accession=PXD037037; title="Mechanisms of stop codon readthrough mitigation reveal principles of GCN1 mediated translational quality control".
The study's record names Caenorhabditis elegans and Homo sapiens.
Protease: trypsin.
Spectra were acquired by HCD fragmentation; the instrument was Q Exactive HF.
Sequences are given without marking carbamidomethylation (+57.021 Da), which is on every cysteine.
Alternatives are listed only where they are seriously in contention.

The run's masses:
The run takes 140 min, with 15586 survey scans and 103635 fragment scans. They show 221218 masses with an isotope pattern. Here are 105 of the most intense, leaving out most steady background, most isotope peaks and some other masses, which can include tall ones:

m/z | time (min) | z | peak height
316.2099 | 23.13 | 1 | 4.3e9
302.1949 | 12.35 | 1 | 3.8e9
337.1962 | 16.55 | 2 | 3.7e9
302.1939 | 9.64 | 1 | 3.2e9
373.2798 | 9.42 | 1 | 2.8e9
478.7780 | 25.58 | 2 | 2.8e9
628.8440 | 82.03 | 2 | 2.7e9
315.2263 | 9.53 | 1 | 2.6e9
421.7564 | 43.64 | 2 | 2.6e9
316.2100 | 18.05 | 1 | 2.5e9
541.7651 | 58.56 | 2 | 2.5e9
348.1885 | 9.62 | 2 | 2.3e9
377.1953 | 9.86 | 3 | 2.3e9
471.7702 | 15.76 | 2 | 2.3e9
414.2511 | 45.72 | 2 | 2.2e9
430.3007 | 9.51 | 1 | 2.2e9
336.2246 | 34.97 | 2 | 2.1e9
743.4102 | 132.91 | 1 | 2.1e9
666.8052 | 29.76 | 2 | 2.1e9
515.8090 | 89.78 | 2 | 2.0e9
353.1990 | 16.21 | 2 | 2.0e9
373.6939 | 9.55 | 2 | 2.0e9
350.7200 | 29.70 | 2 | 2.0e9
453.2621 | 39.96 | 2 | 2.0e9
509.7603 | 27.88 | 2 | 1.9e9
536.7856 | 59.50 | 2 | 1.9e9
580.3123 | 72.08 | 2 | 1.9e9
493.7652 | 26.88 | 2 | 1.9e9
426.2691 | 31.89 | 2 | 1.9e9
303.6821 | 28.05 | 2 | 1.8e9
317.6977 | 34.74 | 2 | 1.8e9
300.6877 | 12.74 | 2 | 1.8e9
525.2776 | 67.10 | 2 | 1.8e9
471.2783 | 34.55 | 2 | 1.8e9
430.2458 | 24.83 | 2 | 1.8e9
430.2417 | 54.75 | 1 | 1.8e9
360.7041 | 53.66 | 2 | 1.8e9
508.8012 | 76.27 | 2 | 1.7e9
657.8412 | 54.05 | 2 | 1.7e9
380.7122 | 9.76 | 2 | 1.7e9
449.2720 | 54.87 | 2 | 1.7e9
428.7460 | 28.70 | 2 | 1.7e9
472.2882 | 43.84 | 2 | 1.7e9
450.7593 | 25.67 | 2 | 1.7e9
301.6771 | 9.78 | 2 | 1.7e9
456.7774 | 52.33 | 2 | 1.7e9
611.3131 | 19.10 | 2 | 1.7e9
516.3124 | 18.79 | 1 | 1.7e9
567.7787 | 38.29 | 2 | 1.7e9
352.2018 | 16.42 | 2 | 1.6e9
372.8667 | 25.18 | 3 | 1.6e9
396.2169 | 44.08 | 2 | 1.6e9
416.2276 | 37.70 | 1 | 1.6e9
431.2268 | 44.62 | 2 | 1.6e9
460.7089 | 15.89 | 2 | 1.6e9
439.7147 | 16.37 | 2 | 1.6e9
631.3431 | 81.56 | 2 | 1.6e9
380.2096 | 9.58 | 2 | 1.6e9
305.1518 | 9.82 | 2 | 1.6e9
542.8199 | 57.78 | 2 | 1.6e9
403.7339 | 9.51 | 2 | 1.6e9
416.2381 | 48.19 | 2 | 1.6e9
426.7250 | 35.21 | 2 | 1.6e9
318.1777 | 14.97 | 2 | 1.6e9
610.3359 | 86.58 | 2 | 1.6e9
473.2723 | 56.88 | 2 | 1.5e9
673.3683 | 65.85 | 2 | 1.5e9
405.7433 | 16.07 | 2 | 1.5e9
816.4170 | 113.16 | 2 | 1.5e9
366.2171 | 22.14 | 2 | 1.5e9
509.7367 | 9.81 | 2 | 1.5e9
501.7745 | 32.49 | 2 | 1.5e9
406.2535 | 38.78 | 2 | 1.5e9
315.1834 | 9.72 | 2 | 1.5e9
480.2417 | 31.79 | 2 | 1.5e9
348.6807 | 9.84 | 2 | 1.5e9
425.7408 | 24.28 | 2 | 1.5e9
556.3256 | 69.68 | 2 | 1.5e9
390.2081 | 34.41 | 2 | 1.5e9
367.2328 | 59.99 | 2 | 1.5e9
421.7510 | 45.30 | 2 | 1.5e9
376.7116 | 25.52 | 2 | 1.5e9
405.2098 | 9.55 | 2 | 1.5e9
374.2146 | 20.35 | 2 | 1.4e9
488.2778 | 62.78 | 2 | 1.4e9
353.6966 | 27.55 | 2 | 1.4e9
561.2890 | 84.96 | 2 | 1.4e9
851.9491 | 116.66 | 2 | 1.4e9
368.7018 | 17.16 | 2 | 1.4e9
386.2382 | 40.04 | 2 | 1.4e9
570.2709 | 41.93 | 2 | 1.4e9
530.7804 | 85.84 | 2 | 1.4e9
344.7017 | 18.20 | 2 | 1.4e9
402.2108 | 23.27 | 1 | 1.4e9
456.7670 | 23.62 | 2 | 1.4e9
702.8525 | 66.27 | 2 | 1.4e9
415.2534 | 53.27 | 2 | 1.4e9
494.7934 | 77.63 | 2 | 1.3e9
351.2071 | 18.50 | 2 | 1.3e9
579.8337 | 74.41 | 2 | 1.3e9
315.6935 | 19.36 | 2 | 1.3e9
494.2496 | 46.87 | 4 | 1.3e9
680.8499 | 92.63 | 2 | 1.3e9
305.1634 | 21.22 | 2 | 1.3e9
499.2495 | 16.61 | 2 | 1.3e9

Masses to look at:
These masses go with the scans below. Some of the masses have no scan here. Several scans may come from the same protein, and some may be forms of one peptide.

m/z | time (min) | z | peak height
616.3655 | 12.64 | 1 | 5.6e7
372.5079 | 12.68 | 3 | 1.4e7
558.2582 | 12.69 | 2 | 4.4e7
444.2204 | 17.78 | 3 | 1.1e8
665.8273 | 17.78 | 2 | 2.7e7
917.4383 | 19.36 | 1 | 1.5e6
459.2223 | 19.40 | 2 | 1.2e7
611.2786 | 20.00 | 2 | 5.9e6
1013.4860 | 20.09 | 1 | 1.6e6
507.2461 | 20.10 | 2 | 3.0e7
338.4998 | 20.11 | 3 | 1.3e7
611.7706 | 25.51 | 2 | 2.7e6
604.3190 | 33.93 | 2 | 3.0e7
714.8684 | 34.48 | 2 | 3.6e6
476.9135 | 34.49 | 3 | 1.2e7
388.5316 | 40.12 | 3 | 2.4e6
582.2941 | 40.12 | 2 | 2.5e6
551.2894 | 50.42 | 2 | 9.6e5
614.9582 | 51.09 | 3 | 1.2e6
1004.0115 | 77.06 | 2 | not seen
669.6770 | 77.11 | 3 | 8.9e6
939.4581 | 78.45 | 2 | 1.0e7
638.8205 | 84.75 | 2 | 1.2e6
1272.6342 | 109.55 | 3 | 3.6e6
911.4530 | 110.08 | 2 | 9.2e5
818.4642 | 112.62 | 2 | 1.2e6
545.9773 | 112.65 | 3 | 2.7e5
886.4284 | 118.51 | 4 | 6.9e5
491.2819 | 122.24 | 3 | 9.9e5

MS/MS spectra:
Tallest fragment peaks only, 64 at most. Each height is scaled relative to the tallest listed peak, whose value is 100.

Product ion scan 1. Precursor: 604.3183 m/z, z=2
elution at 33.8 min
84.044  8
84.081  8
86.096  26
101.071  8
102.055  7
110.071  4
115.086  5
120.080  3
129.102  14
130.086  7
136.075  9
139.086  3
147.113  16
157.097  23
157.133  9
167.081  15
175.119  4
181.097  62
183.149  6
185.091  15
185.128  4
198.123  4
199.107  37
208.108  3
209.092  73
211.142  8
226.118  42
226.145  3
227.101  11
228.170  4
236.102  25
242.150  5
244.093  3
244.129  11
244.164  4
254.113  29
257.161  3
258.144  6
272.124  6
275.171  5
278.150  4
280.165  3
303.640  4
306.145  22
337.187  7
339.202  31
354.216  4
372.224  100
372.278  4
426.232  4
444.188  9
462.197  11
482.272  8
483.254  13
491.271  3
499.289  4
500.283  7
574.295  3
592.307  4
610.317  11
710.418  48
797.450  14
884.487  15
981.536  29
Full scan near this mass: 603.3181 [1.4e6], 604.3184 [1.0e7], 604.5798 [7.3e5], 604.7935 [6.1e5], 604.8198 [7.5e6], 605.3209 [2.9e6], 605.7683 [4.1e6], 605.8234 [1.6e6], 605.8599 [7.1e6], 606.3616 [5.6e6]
Interpreted peaks:
84.044	imm(E-H2O)
84.081	imm(K-NH3)
86.096	imm(L/I)
101.071	imm(Q)
102.055	a1
129.102	y1-H2O
130.086	y1-NH3
147.113	y1
157.097	internal PS-CO
167.081	internal PS-H2O
183.149	internal PL-CO
185.091	internal PS
198.123	internal QP-CO
199.107	a2
209.092	b2-H2O
211.142	internal PL
226.118	internal QP
227.101	b2
242.150	internal LQ
254.113	internal PSS-H2O
257.161	y2-H2O
258.144	y2-NH3
272.124	internal PSS
275.171	y2
306.145	b3-H2O
339.202	internal PLQ
372.224	y3
426.232	internal SPLQ
482.272	y4-H2O
483.254	y4-NH3
491.271	y9²⁺
500.283	y4
610.317	internal PSSPLQ
710.418	y6
797.450	y7
884.487	y8
981.536	y9
Matches:
1) EPPSSPLQPQK 99%
Source protein: La-related protein 4B (LARP4B, Q92615, Homo sapiens)

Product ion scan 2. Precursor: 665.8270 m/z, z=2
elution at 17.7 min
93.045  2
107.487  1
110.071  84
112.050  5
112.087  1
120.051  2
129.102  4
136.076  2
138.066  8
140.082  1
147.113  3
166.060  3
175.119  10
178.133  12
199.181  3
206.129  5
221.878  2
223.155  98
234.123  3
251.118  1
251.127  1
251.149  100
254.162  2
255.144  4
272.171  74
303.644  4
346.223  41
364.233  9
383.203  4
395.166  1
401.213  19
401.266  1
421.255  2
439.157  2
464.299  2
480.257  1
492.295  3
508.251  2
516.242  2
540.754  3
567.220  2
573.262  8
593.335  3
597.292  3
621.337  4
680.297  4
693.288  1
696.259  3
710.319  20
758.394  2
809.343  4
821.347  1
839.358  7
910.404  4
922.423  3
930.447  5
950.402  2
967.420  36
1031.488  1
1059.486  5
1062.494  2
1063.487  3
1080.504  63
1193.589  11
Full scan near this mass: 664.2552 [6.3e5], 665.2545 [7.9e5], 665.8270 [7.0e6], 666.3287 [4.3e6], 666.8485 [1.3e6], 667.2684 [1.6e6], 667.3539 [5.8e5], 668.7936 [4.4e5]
Interpreted peaks:
110.071	imm(H)
112.087	imm(R-NH3)
175.119	y1
223.155	a2
251.149	b2
254.162	y2-H2O
255.144	y2-NH3
272.171	y2
346.223	b3-H2O
364.233	b3
383.203	y3-H2O
395.166	internal GAEH
401.213	y3
421.255	b4
439.157	internal EHGD
464.299	a5
492.295	b5
516.242	y4
540.754	y10²⁺
573.262	y5
597.292	y11²⁺
621.337	b6
693.288	y6-NH3
710.319	y6
758.394	b7
821.347	y7-H2O
839.358	y7
910.404	y8
930.447	b9
950.402	y9-NH3
967.420	y9
1031.488	a10
1059.486	b10
1062.494	y10-H2O
1063.487	y10-NH3
1080.504	y10
1193.589	y11
Matches:
1) HLLGAEHGDEPR 99%
Source protein: WD repeat-containing protein 18 (WDR18, Q9BV38, Homo sapiens)

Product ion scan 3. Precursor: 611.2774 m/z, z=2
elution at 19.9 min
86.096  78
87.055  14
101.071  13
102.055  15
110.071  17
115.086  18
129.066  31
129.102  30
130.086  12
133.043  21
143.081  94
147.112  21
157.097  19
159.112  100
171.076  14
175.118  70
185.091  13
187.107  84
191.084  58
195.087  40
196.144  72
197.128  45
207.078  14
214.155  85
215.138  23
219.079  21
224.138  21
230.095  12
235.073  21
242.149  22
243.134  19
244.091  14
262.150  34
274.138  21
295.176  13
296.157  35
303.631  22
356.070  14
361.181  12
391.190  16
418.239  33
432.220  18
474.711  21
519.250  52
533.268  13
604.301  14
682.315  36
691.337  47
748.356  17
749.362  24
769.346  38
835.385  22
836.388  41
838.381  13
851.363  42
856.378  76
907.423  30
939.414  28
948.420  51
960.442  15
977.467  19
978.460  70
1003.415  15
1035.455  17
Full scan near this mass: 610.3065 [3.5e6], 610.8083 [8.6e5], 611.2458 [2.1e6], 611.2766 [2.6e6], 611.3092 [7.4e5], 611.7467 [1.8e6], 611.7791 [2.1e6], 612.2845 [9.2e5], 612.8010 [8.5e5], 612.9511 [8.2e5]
Interpreted peaks:
87.055	imm(N)
102.055	imm(E)
133.043	imm(C(cam))
159.112	a2
175.118	y1
187.107	b2
262.150	y2
274.138	b3
391.190	y3
474.711	y8²⁺
604.301	y5
691.337	y6
851.363	y7
948.420	y8
1035.455	y9
Matches:
1) SVSPCSNVESR 99%
Source protein: Serine/arginine repetitive matrix protein 2 (SRRM2, Q9UQ35, Homo sapiens)
Another precursor seems to contribute: SMM[+15.9949]SSYSAADR, charge 2, m/z 611.25; its peaks: b2 219.079, y3 361.181, y4 432.220, y5 519.250, y6 682.315, y7 769.346, y8 856.378, y9 1003.415

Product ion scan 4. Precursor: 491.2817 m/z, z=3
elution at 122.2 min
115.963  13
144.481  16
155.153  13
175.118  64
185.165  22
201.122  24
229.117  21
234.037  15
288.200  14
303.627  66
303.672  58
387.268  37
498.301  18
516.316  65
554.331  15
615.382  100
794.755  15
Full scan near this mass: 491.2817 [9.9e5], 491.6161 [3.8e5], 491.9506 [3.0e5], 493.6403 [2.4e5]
Interpreted peaks:
175.118	y1
201.122	b2
229.117	internal DL
288.200	y2
387.268	y3
498.301	y4-H2O
516.316	y4
615.382	y5
Matches:
1) LSTDVDLIVEVLR 99%
Source protein: La-related protein 4B (LARP4B, Q92615, Homo sapiens)

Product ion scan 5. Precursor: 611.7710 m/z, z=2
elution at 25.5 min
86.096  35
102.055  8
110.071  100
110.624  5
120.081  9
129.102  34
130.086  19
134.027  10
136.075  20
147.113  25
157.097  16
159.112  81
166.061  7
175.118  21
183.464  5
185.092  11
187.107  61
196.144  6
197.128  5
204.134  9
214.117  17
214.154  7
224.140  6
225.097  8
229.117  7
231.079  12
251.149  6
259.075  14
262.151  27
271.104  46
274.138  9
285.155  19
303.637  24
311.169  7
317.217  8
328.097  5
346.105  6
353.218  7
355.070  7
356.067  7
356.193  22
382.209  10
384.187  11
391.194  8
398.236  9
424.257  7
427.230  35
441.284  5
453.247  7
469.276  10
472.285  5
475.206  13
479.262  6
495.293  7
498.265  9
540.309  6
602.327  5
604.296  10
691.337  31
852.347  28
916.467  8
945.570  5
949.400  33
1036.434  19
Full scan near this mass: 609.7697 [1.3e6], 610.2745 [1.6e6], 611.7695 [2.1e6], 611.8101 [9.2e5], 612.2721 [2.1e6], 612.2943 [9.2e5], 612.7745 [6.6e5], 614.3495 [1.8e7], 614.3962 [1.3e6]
Against scan 3, the neutral mass is about 0.99 Da heavier. Shared peaks include that scan's b2, b3, y1, y2 and y3. Moved by the same mass, divided by the ion's charge: that scan's y7 to 852.347, y8 to 949.400, y8²⁺ to 475.206, y9 to 1036.434.
Interpreted peaks:
102.055	imm(E)
159.112	a2
175.118	y1
187.107	b2
262.151	y2
274.138	b3
391.194	y3
475.206	y8²⁺
852.347	y7
949.400	y8
1036.434	y9
Matches:
1) SVSPCSN[+0.9840]VESR 75%
Source protein: Serine/arginine repetitive matrix protein 2 (SRRM2, Q9UQ35, Homo sapiens), if the peptide is right

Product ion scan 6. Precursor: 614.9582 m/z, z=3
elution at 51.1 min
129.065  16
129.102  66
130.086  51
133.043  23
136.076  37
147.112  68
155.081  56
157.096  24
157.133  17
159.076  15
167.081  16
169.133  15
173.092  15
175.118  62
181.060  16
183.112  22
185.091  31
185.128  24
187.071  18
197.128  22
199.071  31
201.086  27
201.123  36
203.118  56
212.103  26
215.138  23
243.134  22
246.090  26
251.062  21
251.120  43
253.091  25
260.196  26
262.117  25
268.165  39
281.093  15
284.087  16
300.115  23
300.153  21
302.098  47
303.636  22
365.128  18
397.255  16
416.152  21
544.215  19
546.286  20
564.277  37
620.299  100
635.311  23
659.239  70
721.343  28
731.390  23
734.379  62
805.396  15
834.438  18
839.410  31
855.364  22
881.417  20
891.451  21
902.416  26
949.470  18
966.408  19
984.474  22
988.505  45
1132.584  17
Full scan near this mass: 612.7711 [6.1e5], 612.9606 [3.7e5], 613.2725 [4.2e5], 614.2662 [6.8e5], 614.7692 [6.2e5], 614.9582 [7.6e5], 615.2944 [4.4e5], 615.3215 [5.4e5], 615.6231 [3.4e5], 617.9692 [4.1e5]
Interpreted peaks:
136.076	imm(Y)
175.118	y1
253.091	b2
268.165	internal PGI
416.152	b3
544.215	b4
620.299	y6
659.239	b5
721.343	y7
834.438	y8
855.364	b7
891.451	y9
988.505	y10
Matches:
1) DHYQDPVPGITPSSSSR 99%
Source protein: Transcription elongation factor SPT6 (SUPT6H, Q7KZ85, Homo sapiens)

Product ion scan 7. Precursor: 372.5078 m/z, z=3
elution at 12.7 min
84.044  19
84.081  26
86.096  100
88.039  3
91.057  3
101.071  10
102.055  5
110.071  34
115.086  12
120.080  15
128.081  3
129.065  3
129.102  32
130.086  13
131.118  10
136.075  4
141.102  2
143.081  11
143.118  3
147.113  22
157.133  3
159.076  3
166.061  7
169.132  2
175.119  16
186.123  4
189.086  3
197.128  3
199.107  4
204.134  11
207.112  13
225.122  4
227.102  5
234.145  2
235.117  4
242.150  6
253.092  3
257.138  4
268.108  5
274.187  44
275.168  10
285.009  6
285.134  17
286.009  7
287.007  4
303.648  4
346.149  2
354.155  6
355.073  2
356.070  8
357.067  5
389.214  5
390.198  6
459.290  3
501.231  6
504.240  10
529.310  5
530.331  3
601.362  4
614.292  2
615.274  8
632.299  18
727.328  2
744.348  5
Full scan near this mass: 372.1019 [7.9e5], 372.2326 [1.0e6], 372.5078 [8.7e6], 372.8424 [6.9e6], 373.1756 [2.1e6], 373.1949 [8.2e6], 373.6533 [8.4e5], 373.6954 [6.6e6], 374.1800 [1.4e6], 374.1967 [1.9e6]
Interpreted peaks:
84.044	imm(E-H2O)
84.081	imm(K-NH3)
88.039	imm(D)
101.071	imm(Q)
102.055	imm(E)
110.071	imm(H)
120.080	imm(F)
129.102	y1-H2O
130.086	y1-NH3
147.113	y1
186.123	y2-H2O
204.134	y2
207.112	a2
275.168	y3
354.155	b3-H2O
390.198	y4
501.231	y5-NH3
727.328	y7-NH3
744.348	y7
Matches:
1) SFHPEQDAGK 99%
Source protein: WD repeat-containing protein 18 (WDR18, Q9BV38, Homo sapiens)

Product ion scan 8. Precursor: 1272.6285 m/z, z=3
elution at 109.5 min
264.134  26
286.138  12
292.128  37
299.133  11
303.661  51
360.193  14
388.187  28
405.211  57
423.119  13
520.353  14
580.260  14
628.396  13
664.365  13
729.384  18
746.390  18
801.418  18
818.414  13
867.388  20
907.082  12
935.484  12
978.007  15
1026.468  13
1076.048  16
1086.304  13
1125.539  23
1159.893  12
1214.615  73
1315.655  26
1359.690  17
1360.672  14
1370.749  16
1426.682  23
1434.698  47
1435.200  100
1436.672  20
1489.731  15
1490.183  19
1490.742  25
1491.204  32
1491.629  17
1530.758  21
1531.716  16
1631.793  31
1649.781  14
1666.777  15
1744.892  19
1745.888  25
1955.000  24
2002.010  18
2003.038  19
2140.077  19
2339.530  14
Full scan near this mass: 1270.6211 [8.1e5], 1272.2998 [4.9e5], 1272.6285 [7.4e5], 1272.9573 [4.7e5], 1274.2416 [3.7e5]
Interpreted peaks:
264.134	a2
292.128	b2
388.187	b3-NH3
405.211	b3
729.384	b6-H2O
746.390	y6
801.418	b7-NH3
1214.615	y10
1315.655	y11
1426.682	y12-NH3
1434.698	y25²⁺
1435.200	y25²⁺ 13C
1489.731	y26-H2O²⁺
1530.758	y13
1631.793	y14
1744.892	y15
1745.888	y15 13C
2002.010	y18
Matches:
1) QYLLTQAQPGPWEYHSAVLTSQTPEEICANIIR at M+2 55%
2) QYLLTQAQ[+0.9840]PGPWEYHSAVLTSQTPEEICANIIR at M+1 25%
3) QYLLTQ[+0.9840]AQPGPWEYHSAVLTSQTPEEICANIIR at M+1 10%
Source protein: GTPase Era, mitochondrial (ERAL1, O75616, Homo sapiens)

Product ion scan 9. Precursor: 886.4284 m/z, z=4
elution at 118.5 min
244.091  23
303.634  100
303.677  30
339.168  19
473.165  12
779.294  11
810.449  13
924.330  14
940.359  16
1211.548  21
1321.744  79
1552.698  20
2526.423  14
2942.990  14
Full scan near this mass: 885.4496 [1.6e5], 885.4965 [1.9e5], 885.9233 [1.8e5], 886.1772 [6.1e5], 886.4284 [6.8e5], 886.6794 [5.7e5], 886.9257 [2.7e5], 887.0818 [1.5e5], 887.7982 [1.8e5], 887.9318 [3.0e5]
Interpreted peaks:
244.091	b2
339.168	b3-H2O
810.449	y7
940.359	b8
1321.744	y12
Matches:
1) ENLASDM[+15.9949]YLISQMDSDQYVPITTVANLDHIK at M+2 40%
2) ENLASDMYLISQM[+15.9949]DSDQYVPITTVANLDHIK at M+2 15%
Source protein: La-related protein 4B (LARP4B, Q92615, Homo sapiens), if the peptide is right

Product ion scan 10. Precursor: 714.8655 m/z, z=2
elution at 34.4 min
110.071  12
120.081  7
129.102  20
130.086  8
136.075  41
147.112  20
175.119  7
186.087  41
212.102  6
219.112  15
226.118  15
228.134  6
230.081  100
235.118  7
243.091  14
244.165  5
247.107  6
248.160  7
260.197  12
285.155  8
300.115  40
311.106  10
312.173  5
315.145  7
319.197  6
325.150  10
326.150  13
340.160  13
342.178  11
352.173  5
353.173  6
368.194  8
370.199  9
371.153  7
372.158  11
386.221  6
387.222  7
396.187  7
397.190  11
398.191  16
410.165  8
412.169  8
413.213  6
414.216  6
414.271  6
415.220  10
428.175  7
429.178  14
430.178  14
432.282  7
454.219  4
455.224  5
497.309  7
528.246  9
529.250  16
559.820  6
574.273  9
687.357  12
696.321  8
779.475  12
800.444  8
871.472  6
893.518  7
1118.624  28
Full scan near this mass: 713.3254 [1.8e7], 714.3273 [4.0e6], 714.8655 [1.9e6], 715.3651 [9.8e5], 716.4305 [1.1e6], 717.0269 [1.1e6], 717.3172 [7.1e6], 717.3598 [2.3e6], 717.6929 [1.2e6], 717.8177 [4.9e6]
Interpreted peaks:
110.071	imm(H)
129.102	y1-H2O
130.086	y1-NH3
136.075	imm(Y)
147.112	y1
247.107	b2-CH4SO
248.160	y2
311.106	b2
319.197	y3
340.160	internal PQN
414.271	y4-H2O
432.282	y4
559.820	y10²⁺
574.273	internal PQNPH
687.357	internal PQNPHI
779.475	y7
893.518	y8
1118.624	y10
Matches:
1) YM[+15.9949]PQNPHIIATK 99%
Source protein: Histone-binding protein RBBP7 (RBBP7, Q16576, Homo sapiens)

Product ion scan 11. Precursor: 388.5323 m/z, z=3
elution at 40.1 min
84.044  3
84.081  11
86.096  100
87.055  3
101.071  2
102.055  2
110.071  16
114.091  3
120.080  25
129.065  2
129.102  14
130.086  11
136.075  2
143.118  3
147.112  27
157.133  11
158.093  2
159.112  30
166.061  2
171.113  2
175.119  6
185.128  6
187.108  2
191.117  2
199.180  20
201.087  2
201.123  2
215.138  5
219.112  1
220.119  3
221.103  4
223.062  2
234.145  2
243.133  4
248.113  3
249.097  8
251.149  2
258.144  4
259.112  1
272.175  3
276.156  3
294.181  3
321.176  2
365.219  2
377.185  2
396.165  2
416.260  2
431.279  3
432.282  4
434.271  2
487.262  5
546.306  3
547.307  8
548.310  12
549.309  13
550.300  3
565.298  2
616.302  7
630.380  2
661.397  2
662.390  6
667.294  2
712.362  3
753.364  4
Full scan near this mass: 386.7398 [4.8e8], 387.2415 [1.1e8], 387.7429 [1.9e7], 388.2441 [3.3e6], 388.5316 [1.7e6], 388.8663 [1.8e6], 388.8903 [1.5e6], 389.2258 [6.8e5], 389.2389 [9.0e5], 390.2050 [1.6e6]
Interpreted peaks:
84.044	imm(E-H2O)
84.081	imm(K-NH3)
101.071	imm(Q)
102.055	imm(E)
110.071	imm(H)
120.080	imm(F)
129.102	y1-H2O
130.086	y1-NH3
147.112	y1
159.112	a2
187.108	b2
294.181	y2
365.219	y3
565.298	y5
712.362	y6
Matches:
1) SVQHFAEAFK 99%
Source protein: WW domain-containing oxidoreductase (WWOX, Q9NZC7, Homo sapiens)

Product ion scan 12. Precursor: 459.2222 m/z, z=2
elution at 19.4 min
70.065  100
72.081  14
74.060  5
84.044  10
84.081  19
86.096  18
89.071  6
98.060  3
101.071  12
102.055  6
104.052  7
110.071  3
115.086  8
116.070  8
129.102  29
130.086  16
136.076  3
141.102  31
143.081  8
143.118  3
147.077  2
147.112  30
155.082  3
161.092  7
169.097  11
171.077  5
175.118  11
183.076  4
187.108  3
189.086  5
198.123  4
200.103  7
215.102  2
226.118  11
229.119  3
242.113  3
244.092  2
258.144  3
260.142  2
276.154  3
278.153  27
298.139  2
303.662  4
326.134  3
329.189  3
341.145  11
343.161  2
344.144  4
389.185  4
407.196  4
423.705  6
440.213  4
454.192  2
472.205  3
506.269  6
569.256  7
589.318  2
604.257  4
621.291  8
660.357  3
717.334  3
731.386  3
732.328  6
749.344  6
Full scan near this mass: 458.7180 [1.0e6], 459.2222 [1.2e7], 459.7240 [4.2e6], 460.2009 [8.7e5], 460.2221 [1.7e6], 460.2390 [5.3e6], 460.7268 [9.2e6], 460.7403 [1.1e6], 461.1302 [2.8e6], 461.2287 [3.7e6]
Interpreted peaks:
70.065	imm(P)
72.081	imm(V)
84.044	imm(E-H2O)
84.081	imm(K-NH3)
101.071	imm(Q)
102.055	imm(E)
104.052	imm(M)
129.102	y1-H2O
130.086	y1-NH3
141.102	a2
147.112	y1
169.097	b2
187.108	internal DV-CO
198.123	internal PQ-CO
215.102	internal DV
226.118	internal PQ
229.119	internal VE
244.092	internal QD
260.142	y2-H2O
278.153	y2
326.134	internal DVE-H2O
341.145	internal PQD
343.161	internal QDV
344.144	internal DVE
389.185	y3-H2O
407.196	y3
423.705	y7²⁺
440.213	internal PQDV
472.205	internal QDVE
506.269	y4
569.256	internal PQDVE
621.291	y5
732.328	y6-NH3
749.344	y6
Matches:
1) APQDVEMK 99%
Source protein: 26S proteasome non-ATPase regulatory subunit 3 (PSMD3, O43242, Homo sapiens) (or a close relative)

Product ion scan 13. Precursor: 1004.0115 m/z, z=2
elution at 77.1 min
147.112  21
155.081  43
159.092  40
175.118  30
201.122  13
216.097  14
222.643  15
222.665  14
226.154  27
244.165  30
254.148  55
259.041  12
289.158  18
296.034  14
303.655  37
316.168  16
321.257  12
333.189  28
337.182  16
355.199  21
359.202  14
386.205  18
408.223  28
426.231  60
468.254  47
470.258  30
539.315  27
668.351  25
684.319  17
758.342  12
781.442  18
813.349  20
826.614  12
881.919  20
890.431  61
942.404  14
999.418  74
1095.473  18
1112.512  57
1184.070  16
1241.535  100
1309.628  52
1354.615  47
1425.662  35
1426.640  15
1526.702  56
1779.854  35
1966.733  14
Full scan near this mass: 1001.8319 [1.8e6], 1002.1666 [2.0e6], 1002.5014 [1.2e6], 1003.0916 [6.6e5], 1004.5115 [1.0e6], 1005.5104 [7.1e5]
Interpreted peaks:
155.081	internal PG
175.118	y1
201.122	internal VT
254.148	internal VPG
355.199	internal PGVT
426.231	internal PGVTA
539.315	internal PGVTAI
684.319	y5
813.349	y6
881.919	y16-NH3²⁺
890.431	y16²⁺
942.404	y7
999.418	y8
1095.473	y9-NH3
1112.512	y9
1241.535	y10
1354.615	y11
1425.662	y12
1526.702	y13
1779.854	y16
Matches:
1) KVPGVTAIELGEETCTFR 99%
Source protein: RNA-binding protein FXR2 (FXR2, P51116, Homo sapiens)

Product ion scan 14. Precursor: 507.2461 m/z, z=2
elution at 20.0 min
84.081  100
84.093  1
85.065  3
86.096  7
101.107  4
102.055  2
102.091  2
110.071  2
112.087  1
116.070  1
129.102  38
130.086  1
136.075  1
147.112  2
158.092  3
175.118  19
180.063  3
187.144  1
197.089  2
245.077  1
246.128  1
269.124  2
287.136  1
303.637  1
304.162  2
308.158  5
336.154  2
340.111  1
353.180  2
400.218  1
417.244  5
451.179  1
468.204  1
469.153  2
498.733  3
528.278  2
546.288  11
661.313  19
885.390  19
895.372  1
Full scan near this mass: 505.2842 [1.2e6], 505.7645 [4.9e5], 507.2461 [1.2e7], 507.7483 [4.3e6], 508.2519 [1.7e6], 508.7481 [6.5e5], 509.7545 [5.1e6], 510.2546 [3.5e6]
Interpreted peaks:
86.096	imm(L/I)
102.055	imm(E)
112.087	imm(R-NH3)
158.092	y1-NH3
175.118	y1
287.136	y2-NH3
304.162	y2
336.154	b3-NH3
353.180	b3
400.218	y3-NH3
417.244	y3
451.179	b4-NH3
468.204	b4
498.733	precursor-NH3²⁺
528.278	y4-H2O
546.288	y4
661.313	y5
Matches:
1) [-17.0265]-QLQDELER 99%
Source protein: BICD family-like cargo adapter 1 (BICDL1, Q6ZP65, Homo sapiens)

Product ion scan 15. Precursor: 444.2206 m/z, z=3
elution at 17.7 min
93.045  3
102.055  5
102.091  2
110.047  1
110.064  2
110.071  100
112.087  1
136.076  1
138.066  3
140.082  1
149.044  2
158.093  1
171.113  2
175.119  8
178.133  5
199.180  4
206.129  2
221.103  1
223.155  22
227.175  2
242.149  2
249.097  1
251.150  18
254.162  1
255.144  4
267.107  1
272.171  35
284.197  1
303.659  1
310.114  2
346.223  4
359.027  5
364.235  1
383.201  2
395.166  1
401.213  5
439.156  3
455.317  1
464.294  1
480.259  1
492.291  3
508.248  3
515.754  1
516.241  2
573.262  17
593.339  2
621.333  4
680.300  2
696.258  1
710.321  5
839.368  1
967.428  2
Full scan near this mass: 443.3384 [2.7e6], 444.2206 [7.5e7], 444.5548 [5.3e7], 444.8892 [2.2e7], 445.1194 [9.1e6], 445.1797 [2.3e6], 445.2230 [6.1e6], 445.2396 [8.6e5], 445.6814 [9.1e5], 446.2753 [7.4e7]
Same neutral mass as scan 2, in a different charge state and at about the same time. Recurring here: that scan's y1, y2, y3, y4, y5, y6, y7 and y9.
Interpreted peaks:
102.055	imm(E)
110.071	imm(H)
112.087	imm(R-NH3)
158.093	y1-NH3
171.113	internal LG
175.119	y1
199.180	internal LL-CO
223.155	a2
227.175	internal LL
242.149	internal LGA
249.097	internal EH-H2O
251.150	b2
254.162	y2-H2O
255.144	y2-NH3
267.107	internal EH
272.171	y2
284.197	internal LLG
310.114	internal HGD
346.223	b3-H2O
364.235	b3
383.201	y3-H2O
395.166	internal GAEH
401.213	y3
439.156	internal EHGD
464.294	a5
492.291	b5
516.241	y4
573.262	y5
593.339	a6
621.333	b6
710.321	y6
839.368	y7
967.428	y9
Matches:
1) HLLGAEHGDEPR 99%
Source protein: WD repeat-containing protein 18 (WDR18, Q9BV38, Homo sapiens)

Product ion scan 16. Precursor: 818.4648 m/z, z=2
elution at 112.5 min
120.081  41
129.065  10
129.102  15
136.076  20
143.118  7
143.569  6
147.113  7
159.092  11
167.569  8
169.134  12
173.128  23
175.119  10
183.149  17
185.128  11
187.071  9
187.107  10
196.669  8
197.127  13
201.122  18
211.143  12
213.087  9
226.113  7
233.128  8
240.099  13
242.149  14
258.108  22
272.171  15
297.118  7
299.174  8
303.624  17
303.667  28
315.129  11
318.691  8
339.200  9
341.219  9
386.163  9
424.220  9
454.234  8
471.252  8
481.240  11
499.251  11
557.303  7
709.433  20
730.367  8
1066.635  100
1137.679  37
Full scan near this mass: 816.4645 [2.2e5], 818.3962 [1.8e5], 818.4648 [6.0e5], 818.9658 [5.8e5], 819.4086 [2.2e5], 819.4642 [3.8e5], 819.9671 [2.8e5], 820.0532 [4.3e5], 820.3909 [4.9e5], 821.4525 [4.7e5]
Interpreted peaks:
120.081	imm(F)
129.065	b2
169.134	internal VP-CO
175.119	y1
183.149	internal LP-CO
185.128	internal LA
187.071	internal GE
197.127	internal VP
211.143	internal LP
240.099	b3-H2O
242.149	internal QL
258.108	b3
272.171	y2
297.118	internal GEQ-H2O
315.129	internal GEQ
339.200	internal LPQ
341.219	internal QLV
386.163	b4
471.252	a5
481.240	b5-H2O
499.251	b5
709.433	y6
1066.635	y9
1137.679	y10
Matches:
1) AGEQLAPFLPQLVPR 99%
Source protein: Proteasome adapter and scaffold protein ECM29 (ECPAS, Q5VYK3, Homo sapiens)

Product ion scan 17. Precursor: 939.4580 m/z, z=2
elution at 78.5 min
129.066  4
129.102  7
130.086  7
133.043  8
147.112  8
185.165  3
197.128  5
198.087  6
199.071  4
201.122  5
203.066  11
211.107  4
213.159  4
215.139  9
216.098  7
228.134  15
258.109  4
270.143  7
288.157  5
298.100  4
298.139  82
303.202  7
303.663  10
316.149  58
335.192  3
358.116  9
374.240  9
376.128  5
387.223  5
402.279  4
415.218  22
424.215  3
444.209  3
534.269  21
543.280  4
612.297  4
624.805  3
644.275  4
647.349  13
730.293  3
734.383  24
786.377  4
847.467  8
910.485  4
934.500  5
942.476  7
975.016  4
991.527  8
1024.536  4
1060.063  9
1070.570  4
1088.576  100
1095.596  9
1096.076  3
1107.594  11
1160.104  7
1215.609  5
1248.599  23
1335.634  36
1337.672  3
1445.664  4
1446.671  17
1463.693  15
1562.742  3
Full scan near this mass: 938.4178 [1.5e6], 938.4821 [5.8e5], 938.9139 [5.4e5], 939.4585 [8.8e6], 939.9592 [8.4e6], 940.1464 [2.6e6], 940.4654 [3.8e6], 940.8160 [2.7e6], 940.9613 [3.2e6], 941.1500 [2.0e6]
Interpreted peaks:
129.066	internal AG
129.102	y1-H2O
130.086	y1-NH3
133.043	imm(C(cam))
147.112	y1
185.165	internal LV-CO
198.087	internal QS-H2O
201.122	internal SL
203.066	b2
213.159	internal LV
216.098	internal QS
228.134	internal VQ
288.157	a3
298.139	b3-H2O
303.202	y3
316.149	b3
358.116	internal QSC-H2O
374.240	y4
376.128	internal QSC
387.223	a4
415.218	b4
534.269	y5
543.280	b5
612.297	b6-H2O
624.805	y12²⁺
647.349	y6
734.383	y7
847.467	y8
934.500	y9
991.527	y10
1070.570	y11-H2O
1088.576	y11
1248.599	y12
1335.634	y13
1446.671	y14-NH3
1463.693	y14
Matches:
1) DSLVQSCPGSLSLCAGVK 99%
Source protein: Serine/arginine repetitive matrix protein 2 (SRRM2, Q9UQ35, Homo sapiens)

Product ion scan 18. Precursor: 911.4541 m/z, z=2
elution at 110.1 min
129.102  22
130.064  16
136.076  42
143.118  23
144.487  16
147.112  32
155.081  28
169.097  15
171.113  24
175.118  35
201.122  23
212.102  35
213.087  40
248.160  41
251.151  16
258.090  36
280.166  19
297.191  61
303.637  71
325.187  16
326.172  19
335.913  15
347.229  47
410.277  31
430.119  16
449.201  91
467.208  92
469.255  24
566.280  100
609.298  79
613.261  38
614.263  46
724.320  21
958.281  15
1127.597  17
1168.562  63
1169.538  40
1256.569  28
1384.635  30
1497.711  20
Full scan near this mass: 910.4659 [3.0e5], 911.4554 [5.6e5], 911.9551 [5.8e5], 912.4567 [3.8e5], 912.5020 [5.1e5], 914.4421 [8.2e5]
Interpreted peaks:
155.081	b2
175.118	y1
212.102	b3
297.191	a4
325.187	b4
609.298	y5
724.320	y6
1168.562	y10
1384.635	y12
1497.711	y13
Matches:
1) GPGLLESPSIFN[+0.9840]FTADR 99%
Source protein: La-related protein 4B (LARP4B, Q92615, Homo sapiens)

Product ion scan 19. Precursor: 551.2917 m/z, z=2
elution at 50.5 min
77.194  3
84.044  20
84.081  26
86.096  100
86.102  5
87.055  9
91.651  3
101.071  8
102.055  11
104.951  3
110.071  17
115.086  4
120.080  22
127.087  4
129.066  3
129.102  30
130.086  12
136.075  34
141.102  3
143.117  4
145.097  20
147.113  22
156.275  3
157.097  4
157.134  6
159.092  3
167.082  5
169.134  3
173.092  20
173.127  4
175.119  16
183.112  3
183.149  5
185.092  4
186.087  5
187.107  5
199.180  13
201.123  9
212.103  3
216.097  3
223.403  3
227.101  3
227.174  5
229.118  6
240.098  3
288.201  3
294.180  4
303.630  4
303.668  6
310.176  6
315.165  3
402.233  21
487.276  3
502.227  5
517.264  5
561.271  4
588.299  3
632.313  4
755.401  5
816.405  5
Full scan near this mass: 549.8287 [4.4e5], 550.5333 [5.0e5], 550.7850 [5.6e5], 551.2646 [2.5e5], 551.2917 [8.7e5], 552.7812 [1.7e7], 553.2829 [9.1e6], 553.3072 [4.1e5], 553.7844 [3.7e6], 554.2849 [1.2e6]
Interpreted peaks:
84.081	imm(K-NH3)
86.096	imm(L/I)
129.102	y1-H2O
130.086	y1-NH3
145.097	a2
147.113	y1
173.092	b2
201.123	y2-NH3
402.233	y4
517.264	y5
588.299	y6
816.405	y8
Matches:
1) TALDLADPSAK 99%
Source protein: Poly [ADP-ribose] polymerase tankyrase-2 (TNKS2, Q9H2K2, Homo sapiens)

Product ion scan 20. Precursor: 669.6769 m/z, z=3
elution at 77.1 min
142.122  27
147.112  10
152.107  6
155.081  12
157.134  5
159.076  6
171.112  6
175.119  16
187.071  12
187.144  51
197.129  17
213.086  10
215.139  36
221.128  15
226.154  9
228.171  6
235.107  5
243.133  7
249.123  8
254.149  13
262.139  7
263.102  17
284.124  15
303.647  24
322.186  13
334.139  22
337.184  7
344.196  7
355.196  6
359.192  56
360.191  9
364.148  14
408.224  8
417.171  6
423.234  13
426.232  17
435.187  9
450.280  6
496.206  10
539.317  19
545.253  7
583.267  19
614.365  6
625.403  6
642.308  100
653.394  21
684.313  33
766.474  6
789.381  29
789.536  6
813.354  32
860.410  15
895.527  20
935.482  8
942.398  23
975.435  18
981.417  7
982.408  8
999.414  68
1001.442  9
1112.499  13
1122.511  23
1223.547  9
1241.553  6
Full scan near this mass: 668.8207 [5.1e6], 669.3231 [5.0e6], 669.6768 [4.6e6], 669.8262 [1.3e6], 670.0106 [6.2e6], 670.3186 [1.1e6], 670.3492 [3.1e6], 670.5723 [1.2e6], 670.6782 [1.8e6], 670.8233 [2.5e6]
The same neutral mass as scan 13, in a different charge state and at about the same time. Recurring here: scan 13's y1, y5, y6, y7, y8, y9 and y10.
Interpreted peaks:
175.119	y1
228.171	b2
254.149	internal VPG
322.186	y2
355.196	internal PGVT
423.234	y3
426.232	internal PGVTA
539.317	internal PGVTAI
583.267	y4
625.403	a7
653.394	b7
684.313	y5
766.474	b8
813.354	y6
895.527	b9
942.398	y7
981.417	y8-H2O
982.408	y8-NH3
999.414	y8
1112.499	y9
1223.547	y10-H2O
1241.553	y10
Matches:
1) KVPGVTAIELGEETCTFR 99%
Source protein: RNA-binding protein FXR2 (FXR2, P51116, Homo sapiens)

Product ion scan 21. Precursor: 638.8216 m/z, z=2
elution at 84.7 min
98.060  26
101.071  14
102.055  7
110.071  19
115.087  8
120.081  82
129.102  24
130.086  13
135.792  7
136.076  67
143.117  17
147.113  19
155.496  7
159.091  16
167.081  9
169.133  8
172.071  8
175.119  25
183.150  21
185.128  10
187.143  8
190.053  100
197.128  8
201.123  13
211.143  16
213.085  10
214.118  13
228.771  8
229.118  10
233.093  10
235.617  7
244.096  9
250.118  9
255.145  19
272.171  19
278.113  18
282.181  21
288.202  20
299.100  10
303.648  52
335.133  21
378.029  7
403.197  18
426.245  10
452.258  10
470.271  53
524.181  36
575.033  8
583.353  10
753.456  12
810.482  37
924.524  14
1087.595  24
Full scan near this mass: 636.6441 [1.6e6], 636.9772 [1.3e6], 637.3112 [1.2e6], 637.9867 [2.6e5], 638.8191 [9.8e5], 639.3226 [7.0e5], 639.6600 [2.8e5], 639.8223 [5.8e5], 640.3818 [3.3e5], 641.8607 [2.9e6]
Interpreted peaks:
136.076	imm(Y)
172.071	internal NG
175.119	y1
183.150	internal LP-CO
190.053	b1
211.143	internal LP
250.118	internal YN-CO
255.145	y2-NH3
272.171	y2
278.113	internal YN
335.133	internal YNG
452.258	y4-H2O
470.271	y4
524.181	b4
583.353	y5
753.456	y7
810.482	y8
924.524	y9
1087.595	y10
Matches:
1) [+42.0106]-M[+15.9949]YNGIGLPTPR 99%
Source protein: Serine/arginine repetitive matrix protein 2 (SRRM2, Q9UQ35, Homo sapiens)

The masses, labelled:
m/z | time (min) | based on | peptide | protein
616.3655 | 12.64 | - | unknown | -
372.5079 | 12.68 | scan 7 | SFHPEQDAGK | WDR18
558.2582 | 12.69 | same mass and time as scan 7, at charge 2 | SFHPEQDAGK | WDR18
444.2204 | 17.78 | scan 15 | HLLGAEHGDEPR | WDR18
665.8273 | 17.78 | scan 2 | HLLGAEHGDEPR | WDR18
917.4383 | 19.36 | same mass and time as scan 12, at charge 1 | APQDVEMK | PSMD3 (or a close relative)
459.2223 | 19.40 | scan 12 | APQDVEMK | PSMD3 (or a close relative)
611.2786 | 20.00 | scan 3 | SVSPCSNVESR | SRRM2
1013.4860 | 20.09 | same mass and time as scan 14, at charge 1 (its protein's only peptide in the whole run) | [-17.0265]-QLQDELER | BICDL1 (rests on one peptide)
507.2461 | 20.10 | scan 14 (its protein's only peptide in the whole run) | [-17.0265]-QLQDELER | BICDL1 (rests on one peptide)
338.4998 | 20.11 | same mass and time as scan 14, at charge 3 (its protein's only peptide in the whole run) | [-17.0265]-QLQDELER | BICDL1 (rests on one peptide)
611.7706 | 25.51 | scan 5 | SVSPCSN[+0.9840]VESR (uncertain) | SRRM2, if the peptide is right
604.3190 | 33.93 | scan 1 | EPPSSPLQPQK | LARP4B
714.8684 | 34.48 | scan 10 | YM[+15.9949]PQNPHIIATK | RBBP7
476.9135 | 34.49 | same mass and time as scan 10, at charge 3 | YM[+15.9949]PQNPHIIATK | RBBP7
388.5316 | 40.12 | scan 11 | SVQHFAEAFK | WWOX
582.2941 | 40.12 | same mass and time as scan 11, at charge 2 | SVQHFAEAFK | WWOX
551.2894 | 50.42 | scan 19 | TALDLADPSAK | TNKS2
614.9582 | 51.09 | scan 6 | DHYQDPVPGITPSSSSR | SUPT6H
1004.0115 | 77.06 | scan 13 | KVPGVTAIELGEETCTFR | FXR2
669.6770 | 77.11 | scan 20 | KVPGVTAIELGEETCTFR | FXR2
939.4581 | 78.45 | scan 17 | DSLVQSCPGSLSLCAGVK | SRRM2
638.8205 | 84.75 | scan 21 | [+42.0106]-M[+15.9949]YNGIGLPTPR | SRRM2
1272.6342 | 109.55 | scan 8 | QYLLTQAQPGPWEYHSAVLTSQTPEEICANIIR at M+2 (uncertain) | ERAL1
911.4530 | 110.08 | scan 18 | GPGLLESPSIFN[+0.9840]FTADR | LARP4B
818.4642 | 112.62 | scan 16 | AGEQLAPFLPQLVPR | ECPAS
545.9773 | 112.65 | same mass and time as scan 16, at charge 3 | AGEQLAPFLPQLVPR | ECPAS
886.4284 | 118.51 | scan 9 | ENLASDM[+15.9949]YLISQMDSDQYVPITTVANLDHIK at M+2 (only a guess) | LARP4B, if the peptide is right
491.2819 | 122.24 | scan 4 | LSTDVDLIVEVLR | LARP4B

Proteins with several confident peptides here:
- Scans 1, 4 and 18: 3 peptides of La-related protein 4B (LARP4B, Q92615, Homo sapiens). These scans cover residues 203-215, 428-444 and 660-670 of its 738 residues. Scan 9 may belong here too.
- Scans 2, 7 and 15: 2 peptides of WD repeat-containing protein 18 (WDR18, Q9BV38, Homo sapiens). These scans cover residues 254-263 and 342-353 of its 432 residues.
- Scans 3, 17 and 21: 3 peptides of Serine/arginine repetitive matrix protein 2 (SRRM2, Q9UQ35, Homo sapiens). These scans cover residues 1-11, 952-962 and 1023-1040 of its 2752 residues. Scan 5 may belong here too.